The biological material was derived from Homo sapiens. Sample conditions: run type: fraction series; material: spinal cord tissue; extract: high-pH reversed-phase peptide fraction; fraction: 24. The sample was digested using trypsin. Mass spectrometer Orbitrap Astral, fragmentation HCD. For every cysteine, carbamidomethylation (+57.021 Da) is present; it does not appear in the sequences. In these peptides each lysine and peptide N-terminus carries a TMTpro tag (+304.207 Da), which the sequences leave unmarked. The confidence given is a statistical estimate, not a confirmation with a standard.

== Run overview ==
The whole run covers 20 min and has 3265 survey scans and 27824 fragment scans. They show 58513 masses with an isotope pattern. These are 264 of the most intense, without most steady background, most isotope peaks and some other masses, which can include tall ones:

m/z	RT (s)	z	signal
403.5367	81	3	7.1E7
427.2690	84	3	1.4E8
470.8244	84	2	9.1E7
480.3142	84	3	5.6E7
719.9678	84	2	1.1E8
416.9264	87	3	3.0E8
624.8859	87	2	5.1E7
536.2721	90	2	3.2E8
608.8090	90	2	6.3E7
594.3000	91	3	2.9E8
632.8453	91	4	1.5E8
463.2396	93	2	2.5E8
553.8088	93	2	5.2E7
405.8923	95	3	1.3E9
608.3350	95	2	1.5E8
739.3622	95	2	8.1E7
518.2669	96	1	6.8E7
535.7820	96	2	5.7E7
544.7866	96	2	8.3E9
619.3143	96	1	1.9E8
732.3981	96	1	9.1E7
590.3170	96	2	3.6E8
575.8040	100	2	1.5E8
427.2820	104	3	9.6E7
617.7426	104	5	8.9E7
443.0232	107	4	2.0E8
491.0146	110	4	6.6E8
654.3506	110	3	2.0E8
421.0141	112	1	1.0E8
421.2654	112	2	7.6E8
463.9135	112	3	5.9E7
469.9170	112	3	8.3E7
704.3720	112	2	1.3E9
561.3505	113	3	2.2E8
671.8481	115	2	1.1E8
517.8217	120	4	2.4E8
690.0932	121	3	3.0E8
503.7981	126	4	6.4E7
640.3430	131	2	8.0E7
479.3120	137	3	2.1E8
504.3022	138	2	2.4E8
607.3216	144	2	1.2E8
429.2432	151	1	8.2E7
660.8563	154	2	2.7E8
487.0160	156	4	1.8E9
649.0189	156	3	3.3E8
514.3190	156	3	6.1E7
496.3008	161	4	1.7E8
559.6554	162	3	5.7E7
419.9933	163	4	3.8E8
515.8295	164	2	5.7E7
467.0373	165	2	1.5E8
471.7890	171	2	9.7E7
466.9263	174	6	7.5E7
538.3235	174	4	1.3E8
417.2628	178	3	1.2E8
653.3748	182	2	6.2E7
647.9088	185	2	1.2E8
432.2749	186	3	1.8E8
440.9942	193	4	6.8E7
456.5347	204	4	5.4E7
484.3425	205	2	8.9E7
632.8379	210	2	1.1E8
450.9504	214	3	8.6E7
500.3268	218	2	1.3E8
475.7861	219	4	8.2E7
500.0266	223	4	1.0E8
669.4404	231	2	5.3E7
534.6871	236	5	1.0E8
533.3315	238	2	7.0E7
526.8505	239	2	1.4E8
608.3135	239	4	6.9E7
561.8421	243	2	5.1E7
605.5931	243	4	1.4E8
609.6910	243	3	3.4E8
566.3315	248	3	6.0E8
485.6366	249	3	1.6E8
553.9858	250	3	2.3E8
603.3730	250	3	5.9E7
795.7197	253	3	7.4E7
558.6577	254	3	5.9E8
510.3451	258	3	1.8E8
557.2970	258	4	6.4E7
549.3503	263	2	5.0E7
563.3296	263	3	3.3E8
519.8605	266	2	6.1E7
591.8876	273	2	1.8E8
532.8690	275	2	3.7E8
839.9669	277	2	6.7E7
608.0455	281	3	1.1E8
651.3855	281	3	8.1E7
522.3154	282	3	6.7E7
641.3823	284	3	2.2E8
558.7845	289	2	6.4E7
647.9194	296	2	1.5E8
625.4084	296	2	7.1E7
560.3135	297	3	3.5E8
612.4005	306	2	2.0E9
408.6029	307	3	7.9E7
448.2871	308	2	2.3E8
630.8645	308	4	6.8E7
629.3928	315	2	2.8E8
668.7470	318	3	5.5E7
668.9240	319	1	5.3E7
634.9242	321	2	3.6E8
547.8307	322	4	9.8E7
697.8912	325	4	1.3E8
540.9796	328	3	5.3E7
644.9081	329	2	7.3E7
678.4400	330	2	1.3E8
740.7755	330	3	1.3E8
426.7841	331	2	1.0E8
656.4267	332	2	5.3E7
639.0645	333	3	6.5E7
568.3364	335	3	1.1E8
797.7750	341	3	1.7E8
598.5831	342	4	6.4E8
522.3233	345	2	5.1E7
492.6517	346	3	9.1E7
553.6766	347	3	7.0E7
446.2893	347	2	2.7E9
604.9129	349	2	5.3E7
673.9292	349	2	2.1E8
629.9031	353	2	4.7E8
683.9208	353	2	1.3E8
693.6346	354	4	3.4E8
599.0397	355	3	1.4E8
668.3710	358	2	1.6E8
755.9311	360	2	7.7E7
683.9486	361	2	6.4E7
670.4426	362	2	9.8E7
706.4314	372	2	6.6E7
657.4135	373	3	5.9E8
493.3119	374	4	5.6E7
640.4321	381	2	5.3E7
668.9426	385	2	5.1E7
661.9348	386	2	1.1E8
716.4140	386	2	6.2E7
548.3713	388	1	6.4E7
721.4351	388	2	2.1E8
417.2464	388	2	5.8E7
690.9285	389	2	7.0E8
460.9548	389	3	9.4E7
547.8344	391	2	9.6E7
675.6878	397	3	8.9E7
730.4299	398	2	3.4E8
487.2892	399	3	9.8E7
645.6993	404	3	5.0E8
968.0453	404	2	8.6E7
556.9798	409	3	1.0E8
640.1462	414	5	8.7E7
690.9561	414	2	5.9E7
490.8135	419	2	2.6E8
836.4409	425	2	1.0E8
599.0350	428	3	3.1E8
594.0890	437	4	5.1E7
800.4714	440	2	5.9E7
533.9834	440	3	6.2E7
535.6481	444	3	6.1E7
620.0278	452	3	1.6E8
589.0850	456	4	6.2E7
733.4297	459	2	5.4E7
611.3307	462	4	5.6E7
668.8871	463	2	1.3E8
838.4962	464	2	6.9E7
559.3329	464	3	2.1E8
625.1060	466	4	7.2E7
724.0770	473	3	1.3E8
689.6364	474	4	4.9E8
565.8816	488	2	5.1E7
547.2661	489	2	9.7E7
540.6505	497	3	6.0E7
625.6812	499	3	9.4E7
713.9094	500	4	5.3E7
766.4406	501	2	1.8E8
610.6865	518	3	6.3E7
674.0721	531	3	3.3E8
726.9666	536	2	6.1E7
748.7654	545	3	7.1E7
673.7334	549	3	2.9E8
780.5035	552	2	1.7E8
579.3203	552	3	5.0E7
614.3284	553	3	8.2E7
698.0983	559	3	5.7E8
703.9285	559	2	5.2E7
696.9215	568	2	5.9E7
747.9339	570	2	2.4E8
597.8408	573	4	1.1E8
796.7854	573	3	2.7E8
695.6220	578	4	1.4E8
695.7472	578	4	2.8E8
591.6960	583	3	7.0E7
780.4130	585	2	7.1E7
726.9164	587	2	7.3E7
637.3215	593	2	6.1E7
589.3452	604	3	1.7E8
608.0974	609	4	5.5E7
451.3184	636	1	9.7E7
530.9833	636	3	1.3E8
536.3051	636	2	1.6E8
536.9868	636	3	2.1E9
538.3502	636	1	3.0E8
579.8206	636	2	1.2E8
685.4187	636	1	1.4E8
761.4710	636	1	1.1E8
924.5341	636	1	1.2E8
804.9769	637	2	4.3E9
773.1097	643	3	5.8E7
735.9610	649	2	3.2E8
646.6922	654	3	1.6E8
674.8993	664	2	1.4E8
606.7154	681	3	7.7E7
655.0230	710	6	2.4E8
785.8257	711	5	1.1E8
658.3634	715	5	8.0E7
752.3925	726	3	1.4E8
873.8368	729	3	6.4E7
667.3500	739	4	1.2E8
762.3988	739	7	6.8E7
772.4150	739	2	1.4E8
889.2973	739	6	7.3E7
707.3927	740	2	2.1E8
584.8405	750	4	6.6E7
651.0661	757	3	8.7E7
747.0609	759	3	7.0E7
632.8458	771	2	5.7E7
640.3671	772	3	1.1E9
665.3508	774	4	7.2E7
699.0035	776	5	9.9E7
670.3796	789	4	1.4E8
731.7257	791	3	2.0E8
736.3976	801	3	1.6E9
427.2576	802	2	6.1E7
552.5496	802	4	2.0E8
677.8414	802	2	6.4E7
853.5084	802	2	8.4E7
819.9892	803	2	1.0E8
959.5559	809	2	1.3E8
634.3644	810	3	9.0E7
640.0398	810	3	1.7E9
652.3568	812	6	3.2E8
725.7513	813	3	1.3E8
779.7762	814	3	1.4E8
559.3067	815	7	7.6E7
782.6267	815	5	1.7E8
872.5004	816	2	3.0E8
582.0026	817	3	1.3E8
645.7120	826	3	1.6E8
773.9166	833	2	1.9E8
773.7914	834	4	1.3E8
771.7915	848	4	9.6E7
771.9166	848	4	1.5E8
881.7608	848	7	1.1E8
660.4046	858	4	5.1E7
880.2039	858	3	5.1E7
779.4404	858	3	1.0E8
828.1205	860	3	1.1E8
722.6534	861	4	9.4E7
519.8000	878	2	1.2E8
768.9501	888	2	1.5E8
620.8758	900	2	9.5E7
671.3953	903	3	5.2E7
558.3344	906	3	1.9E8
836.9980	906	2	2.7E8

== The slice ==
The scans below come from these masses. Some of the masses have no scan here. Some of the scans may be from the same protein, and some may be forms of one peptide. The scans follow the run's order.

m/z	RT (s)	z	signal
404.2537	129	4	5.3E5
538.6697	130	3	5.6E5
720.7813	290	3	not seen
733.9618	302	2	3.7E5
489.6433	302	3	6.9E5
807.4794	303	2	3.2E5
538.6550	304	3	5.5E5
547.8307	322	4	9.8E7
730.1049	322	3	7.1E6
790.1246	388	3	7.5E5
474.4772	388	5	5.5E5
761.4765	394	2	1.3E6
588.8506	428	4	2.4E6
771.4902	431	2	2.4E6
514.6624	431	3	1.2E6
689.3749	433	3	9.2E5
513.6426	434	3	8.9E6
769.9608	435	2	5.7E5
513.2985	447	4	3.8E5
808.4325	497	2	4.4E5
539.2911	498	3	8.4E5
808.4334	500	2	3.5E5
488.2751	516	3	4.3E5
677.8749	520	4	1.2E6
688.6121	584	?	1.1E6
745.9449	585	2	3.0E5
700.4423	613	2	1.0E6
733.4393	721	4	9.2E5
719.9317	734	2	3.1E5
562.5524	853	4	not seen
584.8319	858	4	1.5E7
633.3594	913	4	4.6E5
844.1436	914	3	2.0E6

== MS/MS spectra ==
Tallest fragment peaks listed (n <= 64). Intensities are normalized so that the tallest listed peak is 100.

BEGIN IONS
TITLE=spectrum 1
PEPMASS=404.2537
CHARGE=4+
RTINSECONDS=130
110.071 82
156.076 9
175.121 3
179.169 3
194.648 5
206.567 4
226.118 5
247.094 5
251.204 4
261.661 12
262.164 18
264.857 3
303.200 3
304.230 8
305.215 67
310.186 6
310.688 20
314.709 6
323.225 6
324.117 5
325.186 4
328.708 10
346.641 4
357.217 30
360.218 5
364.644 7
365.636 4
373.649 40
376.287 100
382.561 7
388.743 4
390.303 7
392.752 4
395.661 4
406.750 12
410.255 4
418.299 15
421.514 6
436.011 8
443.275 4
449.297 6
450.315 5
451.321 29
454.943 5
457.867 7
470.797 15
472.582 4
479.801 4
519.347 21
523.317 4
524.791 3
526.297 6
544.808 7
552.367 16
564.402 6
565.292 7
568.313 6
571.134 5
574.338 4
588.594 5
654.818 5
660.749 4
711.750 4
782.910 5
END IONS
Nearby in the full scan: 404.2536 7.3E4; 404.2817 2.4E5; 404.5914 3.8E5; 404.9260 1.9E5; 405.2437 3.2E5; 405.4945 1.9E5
Top hit: LTHGVLHTK, 0.99
Peak annotations: 110.071: imm. H, 305.215: intact tag, 328.708: b3^2, 357.217: b4^2, 390.303: a1, 392.752: y4-H2O^2, 406.750: b5^2, 418.299: b1, 451.321: y1, 470.797: y6-H2O^2, 479.801: y6^2, 519.347: b2, 552.367: y2

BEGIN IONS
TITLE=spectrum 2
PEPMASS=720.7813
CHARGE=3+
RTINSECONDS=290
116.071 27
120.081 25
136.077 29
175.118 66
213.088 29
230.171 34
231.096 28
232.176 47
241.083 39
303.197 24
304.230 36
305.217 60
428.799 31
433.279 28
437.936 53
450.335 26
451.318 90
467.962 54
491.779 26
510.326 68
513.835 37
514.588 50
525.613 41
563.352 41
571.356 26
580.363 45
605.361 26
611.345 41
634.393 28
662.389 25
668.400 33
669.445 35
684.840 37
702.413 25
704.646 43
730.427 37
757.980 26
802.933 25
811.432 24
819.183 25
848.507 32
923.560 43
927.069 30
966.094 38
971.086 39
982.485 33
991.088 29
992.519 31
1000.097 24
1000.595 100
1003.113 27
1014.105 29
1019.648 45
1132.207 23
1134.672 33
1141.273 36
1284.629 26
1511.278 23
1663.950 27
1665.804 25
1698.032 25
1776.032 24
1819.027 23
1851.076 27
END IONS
Top hit: KFAADAVKLER, 0.90
Peak annotations: 120.081: imm. F, 175.118: y1, 510.326: y6^2, 513.835: b4^2, 571.356: b5^2, 1019.648: y6, 1134.672: y7

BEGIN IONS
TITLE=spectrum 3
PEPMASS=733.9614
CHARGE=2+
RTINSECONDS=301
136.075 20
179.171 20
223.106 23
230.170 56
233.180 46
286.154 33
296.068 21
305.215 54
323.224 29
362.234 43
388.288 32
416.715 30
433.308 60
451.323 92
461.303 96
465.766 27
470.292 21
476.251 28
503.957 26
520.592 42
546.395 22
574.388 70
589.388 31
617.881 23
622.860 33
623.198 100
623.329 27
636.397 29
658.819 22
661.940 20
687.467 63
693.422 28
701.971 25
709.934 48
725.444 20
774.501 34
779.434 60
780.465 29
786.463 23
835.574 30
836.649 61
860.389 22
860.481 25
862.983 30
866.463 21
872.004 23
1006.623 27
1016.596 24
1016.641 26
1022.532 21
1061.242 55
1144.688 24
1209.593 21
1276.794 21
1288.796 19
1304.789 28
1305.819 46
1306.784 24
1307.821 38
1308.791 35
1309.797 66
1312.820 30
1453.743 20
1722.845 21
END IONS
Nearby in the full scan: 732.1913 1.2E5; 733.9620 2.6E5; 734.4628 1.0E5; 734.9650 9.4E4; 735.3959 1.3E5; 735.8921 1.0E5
Top hit: GVLLSGGQK, 0.99
Peak annotations: 305.215: intact tag, 362.234: b1, 433.308: a2, 451.323: y1, 461.303: b2, 546.395: a3, 574.388: b3, 636.397: y3, 687.467: b4, 693.422: y4, 725.444: p-NH3^2, 774.501: b5, 780.465: y5, 1006.623: y7, 1016.596: b8

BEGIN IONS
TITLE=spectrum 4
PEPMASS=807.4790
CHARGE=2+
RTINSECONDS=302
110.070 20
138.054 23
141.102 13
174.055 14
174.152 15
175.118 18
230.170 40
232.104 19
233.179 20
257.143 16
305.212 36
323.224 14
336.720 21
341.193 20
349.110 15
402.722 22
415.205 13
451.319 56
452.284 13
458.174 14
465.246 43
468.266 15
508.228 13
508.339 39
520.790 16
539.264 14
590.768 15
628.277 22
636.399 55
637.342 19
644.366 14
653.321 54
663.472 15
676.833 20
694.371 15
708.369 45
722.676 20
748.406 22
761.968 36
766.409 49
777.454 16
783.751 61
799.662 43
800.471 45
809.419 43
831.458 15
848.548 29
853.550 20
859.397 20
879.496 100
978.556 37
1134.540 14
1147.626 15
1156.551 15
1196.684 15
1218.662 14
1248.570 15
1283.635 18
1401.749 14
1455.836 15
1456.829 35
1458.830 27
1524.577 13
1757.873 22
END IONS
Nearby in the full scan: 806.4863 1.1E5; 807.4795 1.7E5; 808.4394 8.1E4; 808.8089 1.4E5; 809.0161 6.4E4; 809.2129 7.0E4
Top hit: CSTILVQGK, 0.99
Peak annotations: 305.212: intact tag, 451.319: y1, 465.246: b1, 508.339: y2, 636.399: y3, 653.321: b3, 748.406: b4-H2O, 766.409: b4, 848.548: y5, 879.496: b5, 978.556: b6

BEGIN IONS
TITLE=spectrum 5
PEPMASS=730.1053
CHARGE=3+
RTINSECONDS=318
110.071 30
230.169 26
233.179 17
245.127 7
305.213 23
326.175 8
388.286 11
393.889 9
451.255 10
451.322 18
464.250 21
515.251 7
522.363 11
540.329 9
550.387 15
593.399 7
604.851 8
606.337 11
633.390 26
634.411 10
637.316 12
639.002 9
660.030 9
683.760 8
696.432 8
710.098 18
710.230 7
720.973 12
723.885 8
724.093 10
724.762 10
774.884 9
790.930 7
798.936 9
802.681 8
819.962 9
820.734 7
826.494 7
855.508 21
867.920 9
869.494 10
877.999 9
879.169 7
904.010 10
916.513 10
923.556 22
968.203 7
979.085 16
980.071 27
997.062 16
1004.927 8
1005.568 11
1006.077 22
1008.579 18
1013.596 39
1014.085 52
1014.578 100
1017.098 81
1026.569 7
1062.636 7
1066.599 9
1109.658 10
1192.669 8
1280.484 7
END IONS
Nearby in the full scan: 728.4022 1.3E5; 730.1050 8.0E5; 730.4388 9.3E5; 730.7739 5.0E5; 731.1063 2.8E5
Top hit: GKWERPFEVK, 0.99
Peak annotations: 305.213: intact tag, 451.322: y1, 540.329: y6^2, 550.387: y2, 604.851: y7^2, 633.390: b5^2, 724.093: p-H2O^3, 819.962: b8^2, 826.494: y4, 869.494: b9^2, 923.556: y5, 1062.636: y6-NH3, 1109.658: b4

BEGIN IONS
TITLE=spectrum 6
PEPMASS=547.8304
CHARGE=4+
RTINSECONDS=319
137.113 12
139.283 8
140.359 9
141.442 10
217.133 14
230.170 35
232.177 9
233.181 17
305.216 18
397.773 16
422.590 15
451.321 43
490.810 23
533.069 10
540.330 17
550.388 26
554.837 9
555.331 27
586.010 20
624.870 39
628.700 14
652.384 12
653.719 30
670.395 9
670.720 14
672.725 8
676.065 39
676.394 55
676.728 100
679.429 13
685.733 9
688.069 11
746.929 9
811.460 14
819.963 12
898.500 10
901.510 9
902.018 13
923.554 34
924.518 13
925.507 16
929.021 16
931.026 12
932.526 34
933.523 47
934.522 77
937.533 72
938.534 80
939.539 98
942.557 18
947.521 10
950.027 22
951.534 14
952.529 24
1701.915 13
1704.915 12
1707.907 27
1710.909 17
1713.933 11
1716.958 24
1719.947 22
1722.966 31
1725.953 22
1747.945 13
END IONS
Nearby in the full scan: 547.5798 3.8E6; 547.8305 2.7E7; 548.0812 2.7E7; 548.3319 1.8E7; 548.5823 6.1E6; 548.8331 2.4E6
Same neutral mass as scan 5, in a different charge state and at about the same time. Recurring here: that scan's b8^2, y1, y2, y5 and y6^2.
Top hit: GKWERPFEVK, 0.99
Peak annotations: 305.216: intact tag, 397.773: b2^2, 422.590: b5^3, 451.321: y1, 490.810: b3^2, 540.330: y6^2, 550.388: y2, 555.331: b4^2, 624.870: b5-NH3^2, 679.429: y3, 746.929: b7-NH3^2, 811.460: b8-NH3^2, 819.963: b8^2, 923.554: y5

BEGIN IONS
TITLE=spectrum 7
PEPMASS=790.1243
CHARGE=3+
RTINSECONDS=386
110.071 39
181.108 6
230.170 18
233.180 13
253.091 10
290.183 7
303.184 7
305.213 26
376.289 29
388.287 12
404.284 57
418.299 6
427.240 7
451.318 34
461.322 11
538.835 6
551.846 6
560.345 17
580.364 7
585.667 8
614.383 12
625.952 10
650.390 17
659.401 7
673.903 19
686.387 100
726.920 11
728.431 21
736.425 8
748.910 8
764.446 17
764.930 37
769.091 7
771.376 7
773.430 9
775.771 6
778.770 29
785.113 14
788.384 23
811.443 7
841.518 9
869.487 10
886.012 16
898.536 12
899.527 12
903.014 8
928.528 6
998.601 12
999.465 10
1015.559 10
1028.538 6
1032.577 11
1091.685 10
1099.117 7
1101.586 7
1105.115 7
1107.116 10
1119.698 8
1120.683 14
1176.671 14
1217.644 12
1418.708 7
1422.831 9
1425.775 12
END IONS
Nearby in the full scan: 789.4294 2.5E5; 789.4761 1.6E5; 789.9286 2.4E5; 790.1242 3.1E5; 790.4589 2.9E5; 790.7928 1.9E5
Top hit: RPAILTYHDVGLNYK, 0.99
Peak annotations: 110.071: imm. H, 451.318: y1, 461.322: b1, 551.846: b7-NH3^2, 560.345: b7^2, 614.383: y2, 686.387: b9^2, 726.920: b10-H2O^2, 728.431: y3, 764.446: b11^2, 841.518: y4, 869.487: b13-NH3^2, 898.536: y5, 1119.698: b7

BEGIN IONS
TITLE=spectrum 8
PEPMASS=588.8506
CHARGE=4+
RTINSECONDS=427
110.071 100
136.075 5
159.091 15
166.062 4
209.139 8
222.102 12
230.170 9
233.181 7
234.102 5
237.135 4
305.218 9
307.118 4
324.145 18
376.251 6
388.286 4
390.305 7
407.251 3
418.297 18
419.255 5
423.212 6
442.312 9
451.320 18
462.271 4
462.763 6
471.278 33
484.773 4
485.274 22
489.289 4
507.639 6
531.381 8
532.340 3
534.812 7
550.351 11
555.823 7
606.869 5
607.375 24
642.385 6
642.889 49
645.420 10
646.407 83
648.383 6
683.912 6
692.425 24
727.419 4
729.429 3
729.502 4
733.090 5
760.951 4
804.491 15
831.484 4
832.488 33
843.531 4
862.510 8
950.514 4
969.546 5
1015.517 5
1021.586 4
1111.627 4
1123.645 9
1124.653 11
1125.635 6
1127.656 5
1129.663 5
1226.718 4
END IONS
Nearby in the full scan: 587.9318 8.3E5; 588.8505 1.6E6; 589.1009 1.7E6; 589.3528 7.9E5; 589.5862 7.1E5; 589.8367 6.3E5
Top hit: ILDWHVANTDKK, 0.99
Peak annotations: 110.071: imm. H, 159.091: imm. W, 209.139: int. HV-CO, 237.135: int. HV, 324.145: int. WH, 390.305: a1, 418.297: b1, 423.212: int. WHV, 442.312: y2^2, 451.320: y1, 485.274: b5^2, 507.639: y8^3, 531.381: b2, 534.812: b6^2, 550.351: y4^2, 607.375: y5^2, 642.889: y6^2, 646.407: b3, 683.912: y7-NH3^2, 692.425: y7^2, 760.951: y8^2, 804.491: a4, 832.488: b4, 969.546: b5

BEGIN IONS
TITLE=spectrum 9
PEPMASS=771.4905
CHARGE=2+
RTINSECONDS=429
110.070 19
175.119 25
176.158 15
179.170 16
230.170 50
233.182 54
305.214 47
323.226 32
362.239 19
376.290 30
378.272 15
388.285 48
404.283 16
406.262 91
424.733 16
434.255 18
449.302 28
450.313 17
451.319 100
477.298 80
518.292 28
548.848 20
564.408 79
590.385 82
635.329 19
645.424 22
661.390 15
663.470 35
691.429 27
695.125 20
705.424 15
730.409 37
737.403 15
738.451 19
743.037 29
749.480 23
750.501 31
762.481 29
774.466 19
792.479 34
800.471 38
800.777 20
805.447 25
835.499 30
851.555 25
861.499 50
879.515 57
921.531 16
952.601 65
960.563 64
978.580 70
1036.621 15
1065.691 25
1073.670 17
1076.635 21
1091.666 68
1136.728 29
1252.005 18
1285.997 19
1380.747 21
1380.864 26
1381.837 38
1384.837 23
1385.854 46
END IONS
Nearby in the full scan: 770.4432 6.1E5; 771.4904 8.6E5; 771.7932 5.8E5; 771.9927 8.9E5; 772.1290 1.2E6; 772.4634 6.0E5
Top hit: TALTTSVLK, 0.99
Peak annotations: 305.214: intact tag, 378.272: a1, 406.262: b1, 449.302: a2, 451.319: y1, 477.298: b2, 564.408: y2, 590.385: b3, 663.470: y3, 691.429: b4, 750.501: y4, 762.481: p-H2O^2, 774.466: b5-H2O, 792.479: b5, 851.555: y5, 861.499: b6-H2O, 879.515: b6, 952.601: y6, 960.563: b7-H2O, 978.580: b7, 1065.691: y7, 1073.670: b8-H2O, 1091.666: b8, 1136.728: y8

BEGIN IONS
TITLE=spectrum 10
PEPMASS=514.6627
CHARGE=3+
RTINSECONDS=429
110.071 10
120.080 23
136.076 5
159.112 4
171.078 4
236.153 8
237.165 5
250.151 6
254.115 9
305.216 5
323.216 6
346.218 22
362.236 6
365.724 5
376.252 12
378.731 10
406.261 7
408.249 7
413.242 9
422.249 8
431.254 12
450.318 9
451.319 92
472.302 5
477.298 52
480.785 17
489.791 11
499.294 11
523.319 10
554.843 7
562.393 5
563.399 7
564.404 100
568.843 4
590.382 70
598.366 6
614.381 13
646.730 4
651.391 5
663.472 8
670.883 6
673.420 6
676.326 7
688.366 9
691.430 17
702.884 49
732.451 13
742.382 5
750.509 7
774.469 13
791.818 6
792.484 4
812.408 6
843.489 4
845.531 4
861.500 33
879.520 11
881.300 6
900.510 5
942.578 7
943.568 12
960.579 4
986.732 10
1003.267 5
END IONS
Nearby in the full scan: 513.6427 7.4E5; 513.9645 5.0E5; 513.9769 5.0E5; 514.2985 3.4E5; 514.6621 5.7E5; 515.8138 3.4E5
The same neutral mass as scan 9, in a different charge state and at about the same time. Recurring here: scan 9's b2, b3, b4, b5, y1, y2, y3 and y4.
Top hit: TALTTSVLK, 0.99
Peak annotations: 305.216: intact tag, 406.261: b1, 451.319: y1, 477.298: b2, 562.393: a3, 564.404: y2, 590.382: b3, 663.472: y3, 673.420: b4-H2O, 691.430: b4, 750.509: y4, 774.469: b5-H2O, 792.484: b5, 861.500: b6-H2O

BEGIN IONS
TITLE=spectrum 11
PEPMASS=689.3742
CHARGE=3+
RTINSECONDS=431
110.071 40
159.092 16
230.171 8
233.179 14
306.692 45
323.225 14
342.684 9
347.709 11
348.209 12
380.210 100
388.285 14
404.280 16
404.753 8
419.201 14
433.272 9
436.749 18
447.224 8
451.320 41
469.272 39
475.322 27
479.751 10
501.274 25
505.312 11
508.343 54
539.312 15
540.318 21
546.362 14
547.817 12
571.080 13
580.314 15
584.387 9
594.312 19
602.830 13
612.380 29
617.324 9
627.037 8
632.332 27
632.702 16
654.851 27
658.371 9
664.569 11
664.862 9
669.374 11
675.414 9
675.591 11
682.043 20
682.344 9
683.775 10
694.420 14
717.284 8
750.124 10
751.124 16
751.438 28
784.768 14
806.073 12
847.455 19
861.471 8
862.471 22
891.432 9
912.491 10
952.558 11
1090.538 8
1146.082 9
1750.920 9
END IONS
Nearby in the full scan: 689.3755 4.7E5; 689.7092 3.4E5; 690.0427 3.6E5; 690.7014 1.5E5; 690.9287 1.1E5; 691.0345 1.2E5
Top hit: VAHM[Oxidation]IEWQGWGK, 0.99
Peak annotations: 110.071: imm. H, 159.092: imm. W, 306.692: b3^2, 347.709: y3^2, 380.210: b4^2, 404.280: b1, 436.749: b5^2, 451.320: y1, 475.322: b2, 501.274: b6^2, 508.343: y2, 584.387: a3, 594.312: b7^2, 612.380: b3, 694.420: y3, 751.438: y4, 862.471: y5-NH3

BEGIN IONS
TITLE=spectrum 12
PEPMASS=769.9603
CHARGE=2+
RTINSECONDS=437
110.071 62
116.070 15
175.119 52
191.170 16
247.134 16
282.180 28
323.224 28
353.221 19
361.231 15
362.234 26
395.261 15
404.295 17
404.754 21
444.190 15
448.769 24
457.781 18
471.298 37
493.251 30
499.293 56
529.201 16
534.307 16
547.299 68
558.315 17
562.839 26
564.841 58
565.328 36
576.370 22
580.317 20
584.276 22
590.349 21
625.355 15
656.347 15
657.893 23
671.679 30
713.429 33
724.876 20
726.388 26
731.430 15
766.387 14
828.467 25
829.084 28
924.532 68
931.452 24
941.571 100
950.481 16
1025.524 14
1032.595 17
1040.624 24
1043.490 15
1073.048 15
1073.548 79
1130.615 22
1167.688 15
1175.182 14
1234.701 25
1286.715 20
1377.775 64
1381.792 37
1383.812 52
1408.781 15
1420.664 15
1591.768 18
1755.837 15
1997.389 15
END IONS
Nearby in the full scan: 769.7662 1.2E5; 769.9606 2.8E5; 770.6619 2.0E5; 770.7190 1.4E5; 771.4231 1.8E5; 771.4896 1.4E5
Top hit: GHVPLALCVLR, 0.99
Peak annotations: 110.071: imm. H, 175.119: y1, 282.180: int. PLA, 362.234: b1, 395.261: int. PLAL, 404.754: b5^2, 471.298: a2, 499.293: b2, 547.299: y4, 731.430: y6, 924.532: y8-NH3, 941.571: y8, 1040.624: y9

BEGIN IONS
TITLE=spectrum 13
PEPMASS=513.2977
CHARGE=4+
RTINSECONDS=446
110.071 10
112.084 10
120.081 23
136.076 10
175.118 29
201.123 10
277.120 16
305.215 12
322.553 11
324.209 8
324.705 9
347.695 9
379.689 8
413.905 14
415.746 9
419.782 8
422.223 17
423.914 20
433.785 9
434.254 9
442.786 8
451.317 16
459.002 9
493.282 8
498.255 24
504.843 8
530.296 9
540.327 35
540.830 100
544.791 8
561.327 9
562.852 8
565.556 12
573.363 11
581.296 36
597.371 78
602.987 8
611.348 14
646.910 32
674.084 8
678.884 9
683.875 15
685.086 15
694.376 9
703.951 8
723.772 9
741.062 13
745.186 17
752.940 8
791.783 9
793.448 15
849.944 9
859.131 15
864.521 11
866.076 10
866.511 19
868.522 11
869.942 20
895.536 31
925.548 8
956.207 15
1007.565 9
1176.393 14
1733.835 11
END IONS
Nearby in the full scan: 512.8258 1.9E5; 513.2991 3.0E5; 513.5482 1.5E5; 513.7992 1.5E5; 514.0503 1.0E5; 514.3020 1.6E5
Top hit: EKVDLVLM[Oxidation]HWR, 0.98
Peak annotations: 110.071: imm. H, 175.118: y1, 305.215: intact tag, 379.689: y5^2, 433.785: b2^2, 434.254: b1, 498.255: y3, 540.830: b4^2, 581.296: y4-CH4SO, 597.371: b5^2, 646.910: b6^2, 694.376: y5-CH4SO, 793.448: y6-CH4SO

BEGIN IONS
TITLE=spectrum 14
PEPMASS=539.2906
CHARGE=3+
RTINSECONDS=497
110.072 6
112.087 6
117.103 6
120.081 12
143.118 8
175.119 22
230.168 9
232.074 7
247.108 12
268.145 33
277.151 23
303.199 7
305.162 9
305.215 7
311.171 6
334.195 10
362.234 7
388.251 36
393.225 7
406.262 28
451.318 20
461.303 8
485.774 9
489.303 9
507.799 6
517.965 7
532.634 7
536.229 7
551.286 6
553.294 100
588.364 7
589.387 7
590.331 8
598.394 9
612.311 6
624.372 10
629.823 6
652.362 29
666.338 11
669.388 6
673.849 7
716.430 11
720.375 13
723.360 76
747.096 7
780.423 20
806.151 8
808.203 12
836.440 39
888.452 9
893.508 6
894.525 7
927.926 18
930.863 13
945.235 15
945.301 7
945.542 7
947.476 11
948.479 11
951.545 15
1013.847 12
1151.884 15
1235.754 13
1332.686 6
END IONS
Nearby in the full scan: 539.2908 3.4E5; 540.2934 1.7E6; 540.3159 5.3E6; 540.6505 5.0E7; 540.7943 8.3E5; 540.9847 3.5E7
Top hit: TM[Oxidation]VQLGICAFR, 0.99
Peak annotations: 112.087: imm. R-NH3, 120.081: imm. F, 175.119: y1, 232.074: int. CA, 305.162: y2-NH3, 305.215: intact tag, 393.225: y3, 406.262: b1, 536.229: y4-NH3, 553.294: b2, 588.364: b3-CH4SO, 624.372: a3, 652.362: b3, 666.338: y5, 716.430: b4-CH4SO, 723.360: y6, 780.423: b4, 836.440: y7, 893.508: b5, 947.476: y8-NH3, 948.479: y8-NH3 13C

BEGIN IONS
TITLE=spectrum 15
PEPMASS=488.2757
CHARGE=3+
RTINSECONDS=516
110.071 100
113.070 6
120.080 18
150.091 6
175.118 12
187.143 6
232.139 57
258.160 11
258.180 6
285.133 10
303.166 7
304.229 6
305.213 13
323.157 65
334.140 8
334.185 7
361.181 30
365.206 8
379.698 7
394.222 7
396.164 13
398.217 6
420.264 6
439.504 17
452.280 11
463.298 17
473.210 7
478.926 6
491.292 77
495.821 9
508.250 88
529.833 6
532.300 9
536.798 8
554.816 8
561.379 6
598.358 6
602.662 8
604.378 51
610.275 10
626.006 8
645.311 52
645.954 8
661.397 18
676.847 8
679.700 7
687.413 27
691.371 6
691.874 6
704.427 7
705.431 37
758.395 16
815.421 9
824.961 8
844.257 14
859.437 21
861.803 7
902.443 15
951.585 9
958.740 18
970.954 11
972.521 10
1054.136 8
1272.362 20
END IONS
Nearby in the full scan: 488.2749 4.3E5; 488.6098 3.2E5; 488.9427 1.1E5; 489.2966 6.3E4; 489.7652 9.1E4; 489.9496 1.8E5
Top hit: WLTLHFEGR, 0.99
Peak annotations: 110.071: imm. H, 120.080: imm. F, 175.118: y1, 232.139: y2, 285.133: int. HF, 305.213: intact tag, 323.157: y5^2, 334.140: int. FEG, 361.181: y3, 379.698: y6^2, 398.217: int. LHF, 463.298: a1, 491.292: b1, 508.250: y4, 604.378: b2, 645.311: y5, 687.413: b3-H2O, 705.431: b3, 758.395: y6, 859.437: y7, 972.521: y8

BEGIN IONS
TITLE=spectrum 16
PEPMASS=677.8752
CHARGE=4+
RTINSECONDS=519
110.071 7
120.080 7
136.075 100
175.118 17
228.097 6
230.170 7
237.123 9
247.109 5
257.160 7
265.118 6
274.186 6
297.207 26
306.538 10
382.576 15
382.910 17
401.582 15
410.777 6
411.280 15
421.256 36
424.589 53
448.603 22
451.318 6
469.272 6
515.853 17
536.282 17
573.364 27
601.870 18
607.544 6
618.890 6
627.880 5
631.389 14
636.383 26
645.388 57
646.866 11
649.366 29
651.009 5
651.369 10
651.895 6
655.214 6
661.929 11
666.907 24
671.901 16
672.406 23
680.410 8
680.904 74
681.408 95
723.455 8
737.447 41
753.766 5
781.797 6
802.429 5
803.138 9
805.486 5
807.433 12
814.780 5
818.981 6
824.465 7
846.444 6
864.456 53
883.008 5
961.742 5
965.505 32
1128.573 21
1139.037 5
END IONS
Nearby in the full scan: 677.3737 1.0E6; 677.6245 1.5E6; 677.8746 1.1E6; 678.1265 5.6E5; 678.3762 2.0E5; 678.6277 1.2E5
Top hit: none found

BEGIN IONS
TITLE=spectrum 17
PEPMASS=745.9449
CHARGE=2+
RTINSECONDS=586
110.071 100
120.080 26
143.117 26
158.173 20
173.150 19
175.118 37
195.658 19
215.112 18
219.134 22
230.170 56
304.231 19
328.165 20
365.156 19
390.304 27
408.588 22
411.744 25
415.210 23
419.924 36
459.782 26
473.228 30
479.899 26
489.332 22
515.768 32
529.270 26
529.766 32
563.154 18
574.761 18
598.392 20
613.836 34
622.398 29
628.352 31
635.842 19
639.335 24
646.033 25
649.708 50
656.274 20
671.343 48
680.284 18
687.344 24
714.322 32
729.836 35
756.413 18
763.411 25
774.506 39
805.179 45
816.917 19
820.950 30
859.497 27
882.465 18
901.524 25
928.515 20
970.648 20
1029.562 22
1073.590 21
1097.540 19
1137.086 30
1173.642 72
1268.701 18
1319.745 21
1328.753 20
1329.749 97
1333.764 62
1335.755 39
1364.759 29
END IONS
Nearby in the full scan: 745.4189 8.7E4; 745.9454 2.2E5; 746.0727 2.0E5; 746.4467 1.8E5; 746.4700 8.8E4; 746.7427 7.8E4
Top hit: IATLASGLEVGR, 0.90
Peak annotations: 175.118: y1, 215.112: y2-NH3, 390.304: a1, 489.332: b2, 774.506: b5, 901.524: y9, 1073.590: y11

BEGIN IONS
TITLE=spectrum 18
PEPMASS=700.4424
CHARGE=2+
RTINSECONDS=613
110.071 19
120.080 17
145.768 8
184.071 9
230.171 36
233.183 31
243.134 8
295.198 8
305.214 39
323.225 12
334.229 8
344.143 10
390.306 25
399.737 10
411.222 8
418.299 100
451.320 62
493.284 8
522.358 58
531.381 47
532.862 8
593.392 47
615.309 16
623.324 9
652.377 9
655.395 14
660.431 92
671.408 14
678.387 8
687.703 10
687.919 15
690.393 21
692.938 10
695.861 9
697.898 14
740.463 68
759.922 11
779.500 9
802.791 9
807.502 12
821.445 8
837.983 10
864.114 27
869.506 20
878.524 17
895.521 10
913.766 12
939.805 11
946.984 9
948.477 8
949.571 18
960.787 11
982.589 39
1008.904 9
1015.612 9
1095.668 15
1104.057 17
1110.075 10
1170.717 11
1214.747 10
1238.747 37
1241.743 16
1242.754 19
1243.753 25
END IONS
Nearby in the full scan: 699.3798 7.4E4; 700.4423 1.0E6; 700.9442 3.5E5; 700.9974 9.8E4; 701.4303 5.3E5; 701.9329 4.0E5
Top hit: LLEFAAK, 0.99
Peak annotations: 120.080: imm. F, 243.134: int. LE, 305.214: intact tag, 390.306: a1, 418.299: b1, 451.320: y1, 522.358: y2, 531.381: b2, 593.392: y3, 660.431: b3, 740.463: y4, 779.500: a4, 807.502: b4, 869.506: y5, 878.524: b5, 949.571: b6, 982.589: y6

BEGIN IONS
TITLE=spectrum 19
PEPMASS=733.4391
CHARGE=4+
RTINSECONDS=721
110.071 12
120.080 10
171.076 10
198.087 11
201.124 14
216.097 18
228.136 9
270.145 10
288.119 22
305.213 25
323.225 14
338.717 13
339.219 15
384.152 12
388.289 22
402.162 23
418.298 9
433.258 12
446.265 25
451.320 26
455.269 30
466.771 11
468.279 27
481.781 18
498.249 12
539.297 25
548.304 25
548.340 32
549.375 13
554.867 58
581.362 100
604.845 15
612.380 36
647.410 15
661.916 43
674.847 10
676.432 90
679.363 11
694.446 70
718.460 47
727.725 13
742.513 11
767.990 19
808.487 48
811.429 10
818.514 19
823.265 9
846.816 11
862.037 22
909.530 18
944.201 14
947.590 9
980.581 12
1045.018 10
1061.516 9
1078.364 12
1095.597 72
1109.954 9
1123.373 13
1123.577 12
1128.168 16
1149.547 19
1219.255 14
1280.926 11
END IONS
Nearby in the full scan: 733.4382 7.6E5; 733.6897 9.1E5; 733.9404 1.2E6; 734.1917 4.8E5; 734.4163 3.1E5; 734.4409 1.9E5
Top hit: YIINTADISTVIVDKPQK, 0.99
Peak annotations: 198.087: int. NT-H2O, 201.124: int. IS, 216.097: int. NT, 228.136: int. IN, 288.119: int. TAD, 305.213: intact tag, 338.717: y3^2, 402.162: int. NTAD, 451.320: y1, 468.279: b1, 554.867: y4^2, 581.362: b2, 612.380: y5^2, 661.916: y6^2, 676.432: y3, 694.446: b3, 718.460: y7^2, 767.990: y8^2, 808.487: b4, 818.514: y9^2, 862.037: y10^2, 909.530: b5, 980.581: b6, 1095.597: b7, 1128.168: b15^2

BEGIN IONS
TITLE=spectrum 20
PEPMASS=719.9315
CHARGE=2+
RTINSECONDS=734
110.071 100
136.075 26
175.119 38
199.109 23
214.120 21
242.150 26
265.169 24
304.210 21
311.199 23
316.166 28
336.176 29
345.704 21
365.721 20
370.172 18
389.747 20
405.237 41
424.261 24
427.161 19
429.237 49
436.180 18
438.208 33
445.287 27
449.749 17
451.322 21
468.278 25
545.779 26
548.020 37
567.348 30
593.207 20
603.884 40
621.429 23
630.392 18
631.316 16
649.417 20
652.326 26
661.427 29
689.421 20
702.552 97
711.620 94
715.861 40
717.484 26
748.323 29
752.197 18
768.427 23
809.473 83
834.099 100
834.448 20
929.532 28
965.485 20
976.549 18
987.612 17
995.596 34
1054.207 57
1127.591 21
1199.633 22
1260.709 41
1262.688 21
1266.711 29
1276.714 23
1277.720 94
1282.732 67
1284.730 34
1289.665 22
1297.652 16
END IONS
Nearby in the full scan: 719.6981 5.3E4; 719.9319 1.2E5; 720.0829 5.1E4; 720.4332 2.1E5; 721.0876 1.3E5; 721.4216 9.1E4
Top hit: YVLELLQTR, 0.90
Peak annotations: 136.075: imm. Y, 175.119: y1, 468.278: b1, 567.348: b2, 630.392: y5, 809.473: b4

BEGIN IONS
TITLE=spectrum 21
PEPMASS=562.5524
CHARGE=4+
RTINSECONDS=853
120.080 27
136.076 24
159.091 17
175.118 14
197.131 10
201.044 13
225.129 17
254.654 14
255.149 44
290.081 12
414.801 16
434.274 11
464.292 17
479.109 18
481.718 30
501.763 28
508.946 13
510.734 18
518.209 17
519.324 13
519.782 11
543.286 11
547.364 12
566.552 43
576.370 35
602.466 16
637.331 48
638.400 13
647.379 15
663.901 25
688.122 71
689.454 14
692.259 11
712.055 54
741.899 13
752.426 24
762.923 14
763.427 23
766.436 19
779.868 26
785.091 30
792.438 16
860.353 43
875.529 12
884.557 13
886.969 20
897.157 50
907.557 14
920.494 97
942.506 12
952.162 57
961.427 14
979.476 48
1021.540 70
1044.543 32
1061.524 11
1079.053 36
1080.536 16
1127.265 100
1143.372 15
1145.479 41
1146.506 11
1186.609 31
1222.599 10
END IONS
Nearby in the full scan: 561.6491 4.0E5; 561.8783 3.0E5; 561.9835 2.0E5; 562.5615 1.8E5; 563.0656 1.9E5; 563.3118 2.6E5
Top hit: ASILWLIGEYCEHVPR, 0.90
Peak annotations: 136.076: imm. Y, 159.091: imm. W, 175.118: y1, 254.654: y4^2, 255.149: y2-NH3, 576.370: b3, 637.331: y5, 689.454: b4, 779.868: y12^2, 875.529: b5, 1146.506: y9

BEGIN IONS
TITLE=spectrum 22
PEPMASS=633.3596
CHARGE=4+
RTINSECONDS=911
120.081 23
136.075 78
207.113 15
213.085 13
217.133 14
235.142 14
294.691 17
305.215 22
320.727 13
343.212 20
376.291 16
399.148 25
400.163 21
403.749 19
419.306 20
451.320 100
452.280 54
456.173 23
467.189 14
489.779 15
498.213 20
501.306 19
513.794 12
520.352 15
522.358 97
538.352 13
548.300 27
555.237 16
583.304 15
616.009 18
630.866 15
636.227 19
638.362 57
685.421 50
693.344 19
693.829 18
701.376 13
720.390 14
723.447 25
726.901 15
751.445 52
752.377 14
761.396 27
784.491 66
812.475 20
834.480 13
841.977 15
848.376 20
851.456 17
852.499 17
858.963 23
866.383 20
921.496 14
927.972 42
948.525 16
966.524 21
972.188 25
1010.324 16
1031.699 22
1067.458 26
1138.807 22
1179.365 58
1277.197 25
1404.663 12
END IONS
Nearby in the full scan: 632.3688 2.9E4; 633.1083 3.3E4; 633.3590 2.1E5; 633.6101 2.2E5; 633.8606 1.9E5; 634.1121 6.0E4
Top hit: FWITNGPDADVLIVYAK, 0.99
Peak annotations: 120.081: imm. F, 136.075: imm. Y, 213.085: int. PD, 305.215: intact tag, 343.212: y3^2, 399.148: int. PDAD, 451.320: y1, 452.280: b1, 522.358: y2, 638.362: b2, 685.421: y3, 723.447: a3, 751.445: b3, 784.491: y4, 834.480: b4-H2O, 852.499: b4, 948.525: b5-H2O, 966.524: b5, 1404.663: b10-NH3

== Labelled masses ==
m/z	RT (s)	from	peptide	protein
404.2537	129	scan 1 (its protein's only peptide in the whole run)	LTHGVLHTK	PLD3 (rests on one peptide)
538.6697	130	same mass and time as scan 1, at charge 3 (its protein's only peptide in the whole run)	LTHGVLHTK	PLD3 (rests on one peptide)
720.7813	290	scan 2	KFAADAVKLER	TALDO1
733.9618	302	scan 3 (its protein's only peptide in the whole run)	GVLLSGGQK	ABCB10 (rests on one peptide)
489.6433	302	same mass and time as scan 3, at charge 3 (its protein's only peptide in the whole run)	GVLLSGGQK	ABCB10 (rests on one peptide)
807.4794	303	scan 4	CSTILVQGK	ATP1A2
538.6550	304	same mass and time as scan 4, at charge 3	CSTILVQGK	ATP1A2
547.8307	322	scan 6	GKWERPFEVK	SERPINA1
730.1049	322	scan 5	GKWERPFEVK	SERPINA1
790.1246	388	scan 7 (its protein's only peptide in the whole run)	RPAILTYHDVGLNYK	NDRG2 (rests on one peptide)
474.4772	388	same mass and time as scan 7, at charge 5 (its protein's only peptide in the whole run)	RPAILTYHDVGLNYK	NDRG2 (rests on one peptide)
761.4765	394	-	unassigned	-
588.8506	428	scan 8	ILDWHVANTDKK	TALDO1
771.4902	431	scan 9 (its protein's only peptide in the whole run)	TALTTSVLK	CD81 (rests on one peptide)
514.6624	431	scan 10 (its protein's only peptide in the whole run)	TALTTSVLK	CD81 (rests on one peptide)
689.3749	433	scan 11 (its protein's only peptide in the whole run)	VAHM[Oxidation]IEWQGWGK	FAM131B (rests on one peptide)
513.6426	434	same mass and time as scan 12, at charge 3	GHVPLALCVLR	ACSS3
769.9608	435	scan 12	GHVPLALCVLR	ACSS3
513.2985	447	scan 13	EKVDLVLM[Oxidation]HWR	DNAJC13
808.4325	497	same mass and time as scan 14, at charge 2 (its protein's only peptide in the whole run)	TM[Oxidation]VQLGICAFR	EIF3CL (or a close relative) (rests on one peptide)
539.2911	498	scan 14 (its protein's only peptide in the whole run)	TM[Oxidation]VQLGICAFR	EIF3CL (or a close relative) (rests on one peptide)
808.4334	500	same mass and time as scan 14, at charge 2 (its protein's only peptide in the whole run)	TM[Oxidation]VQLGICAFR	EIF3CL (or a close relative) (rests on one peptide)
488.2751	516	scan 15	WLTLHFEGR	TGM2
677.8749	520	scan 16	unassigned	-
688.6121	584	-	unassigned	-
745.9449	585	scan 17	IATLASGLEVGR	ATP1A2
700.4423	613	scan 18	LLEFAAK	ACSL6
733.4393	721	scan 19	YIINTADISTVIVDKPQK	ACSL6
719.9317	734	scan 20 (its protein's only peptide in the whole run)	YVLELLQTR	TMEM53 (rests on one peptide)
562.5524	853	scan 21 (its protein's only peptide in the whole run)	ASILWLIGEYCEHVPR	AP3B2 (rests on one peptide)
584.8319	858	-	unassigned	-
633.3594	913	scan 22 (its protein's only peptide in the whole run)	FWITNGPDADVLIVYAK	IVD (rests on one peptide)
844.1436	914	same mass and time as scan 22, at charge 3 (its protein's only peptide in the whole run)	FWITNGPDADVLIVYAK	IVD (rests on one peptide)

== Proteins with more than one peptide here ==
- Scans 2 and 8: 2 peptides of Transaldolase (TALDO1, P37837). These scans cover residues 193-204 and 314-324 of its 337 residues.
- Scans 4 and 17: 2 peptides of Sodium/potassium-transporting ATPase subunit alpha-2 (ATP1A2, P50993). These scans cover residues 268-279 and 515-523 of its 1020 residues.
- Scans 18 and 19: 2 peptides of Long-chain-fatty-acid--CoA ligase 6 (ACSL6, Q9UKU0). These scans cover residues 188-205 and 389-395 of its 697 residues.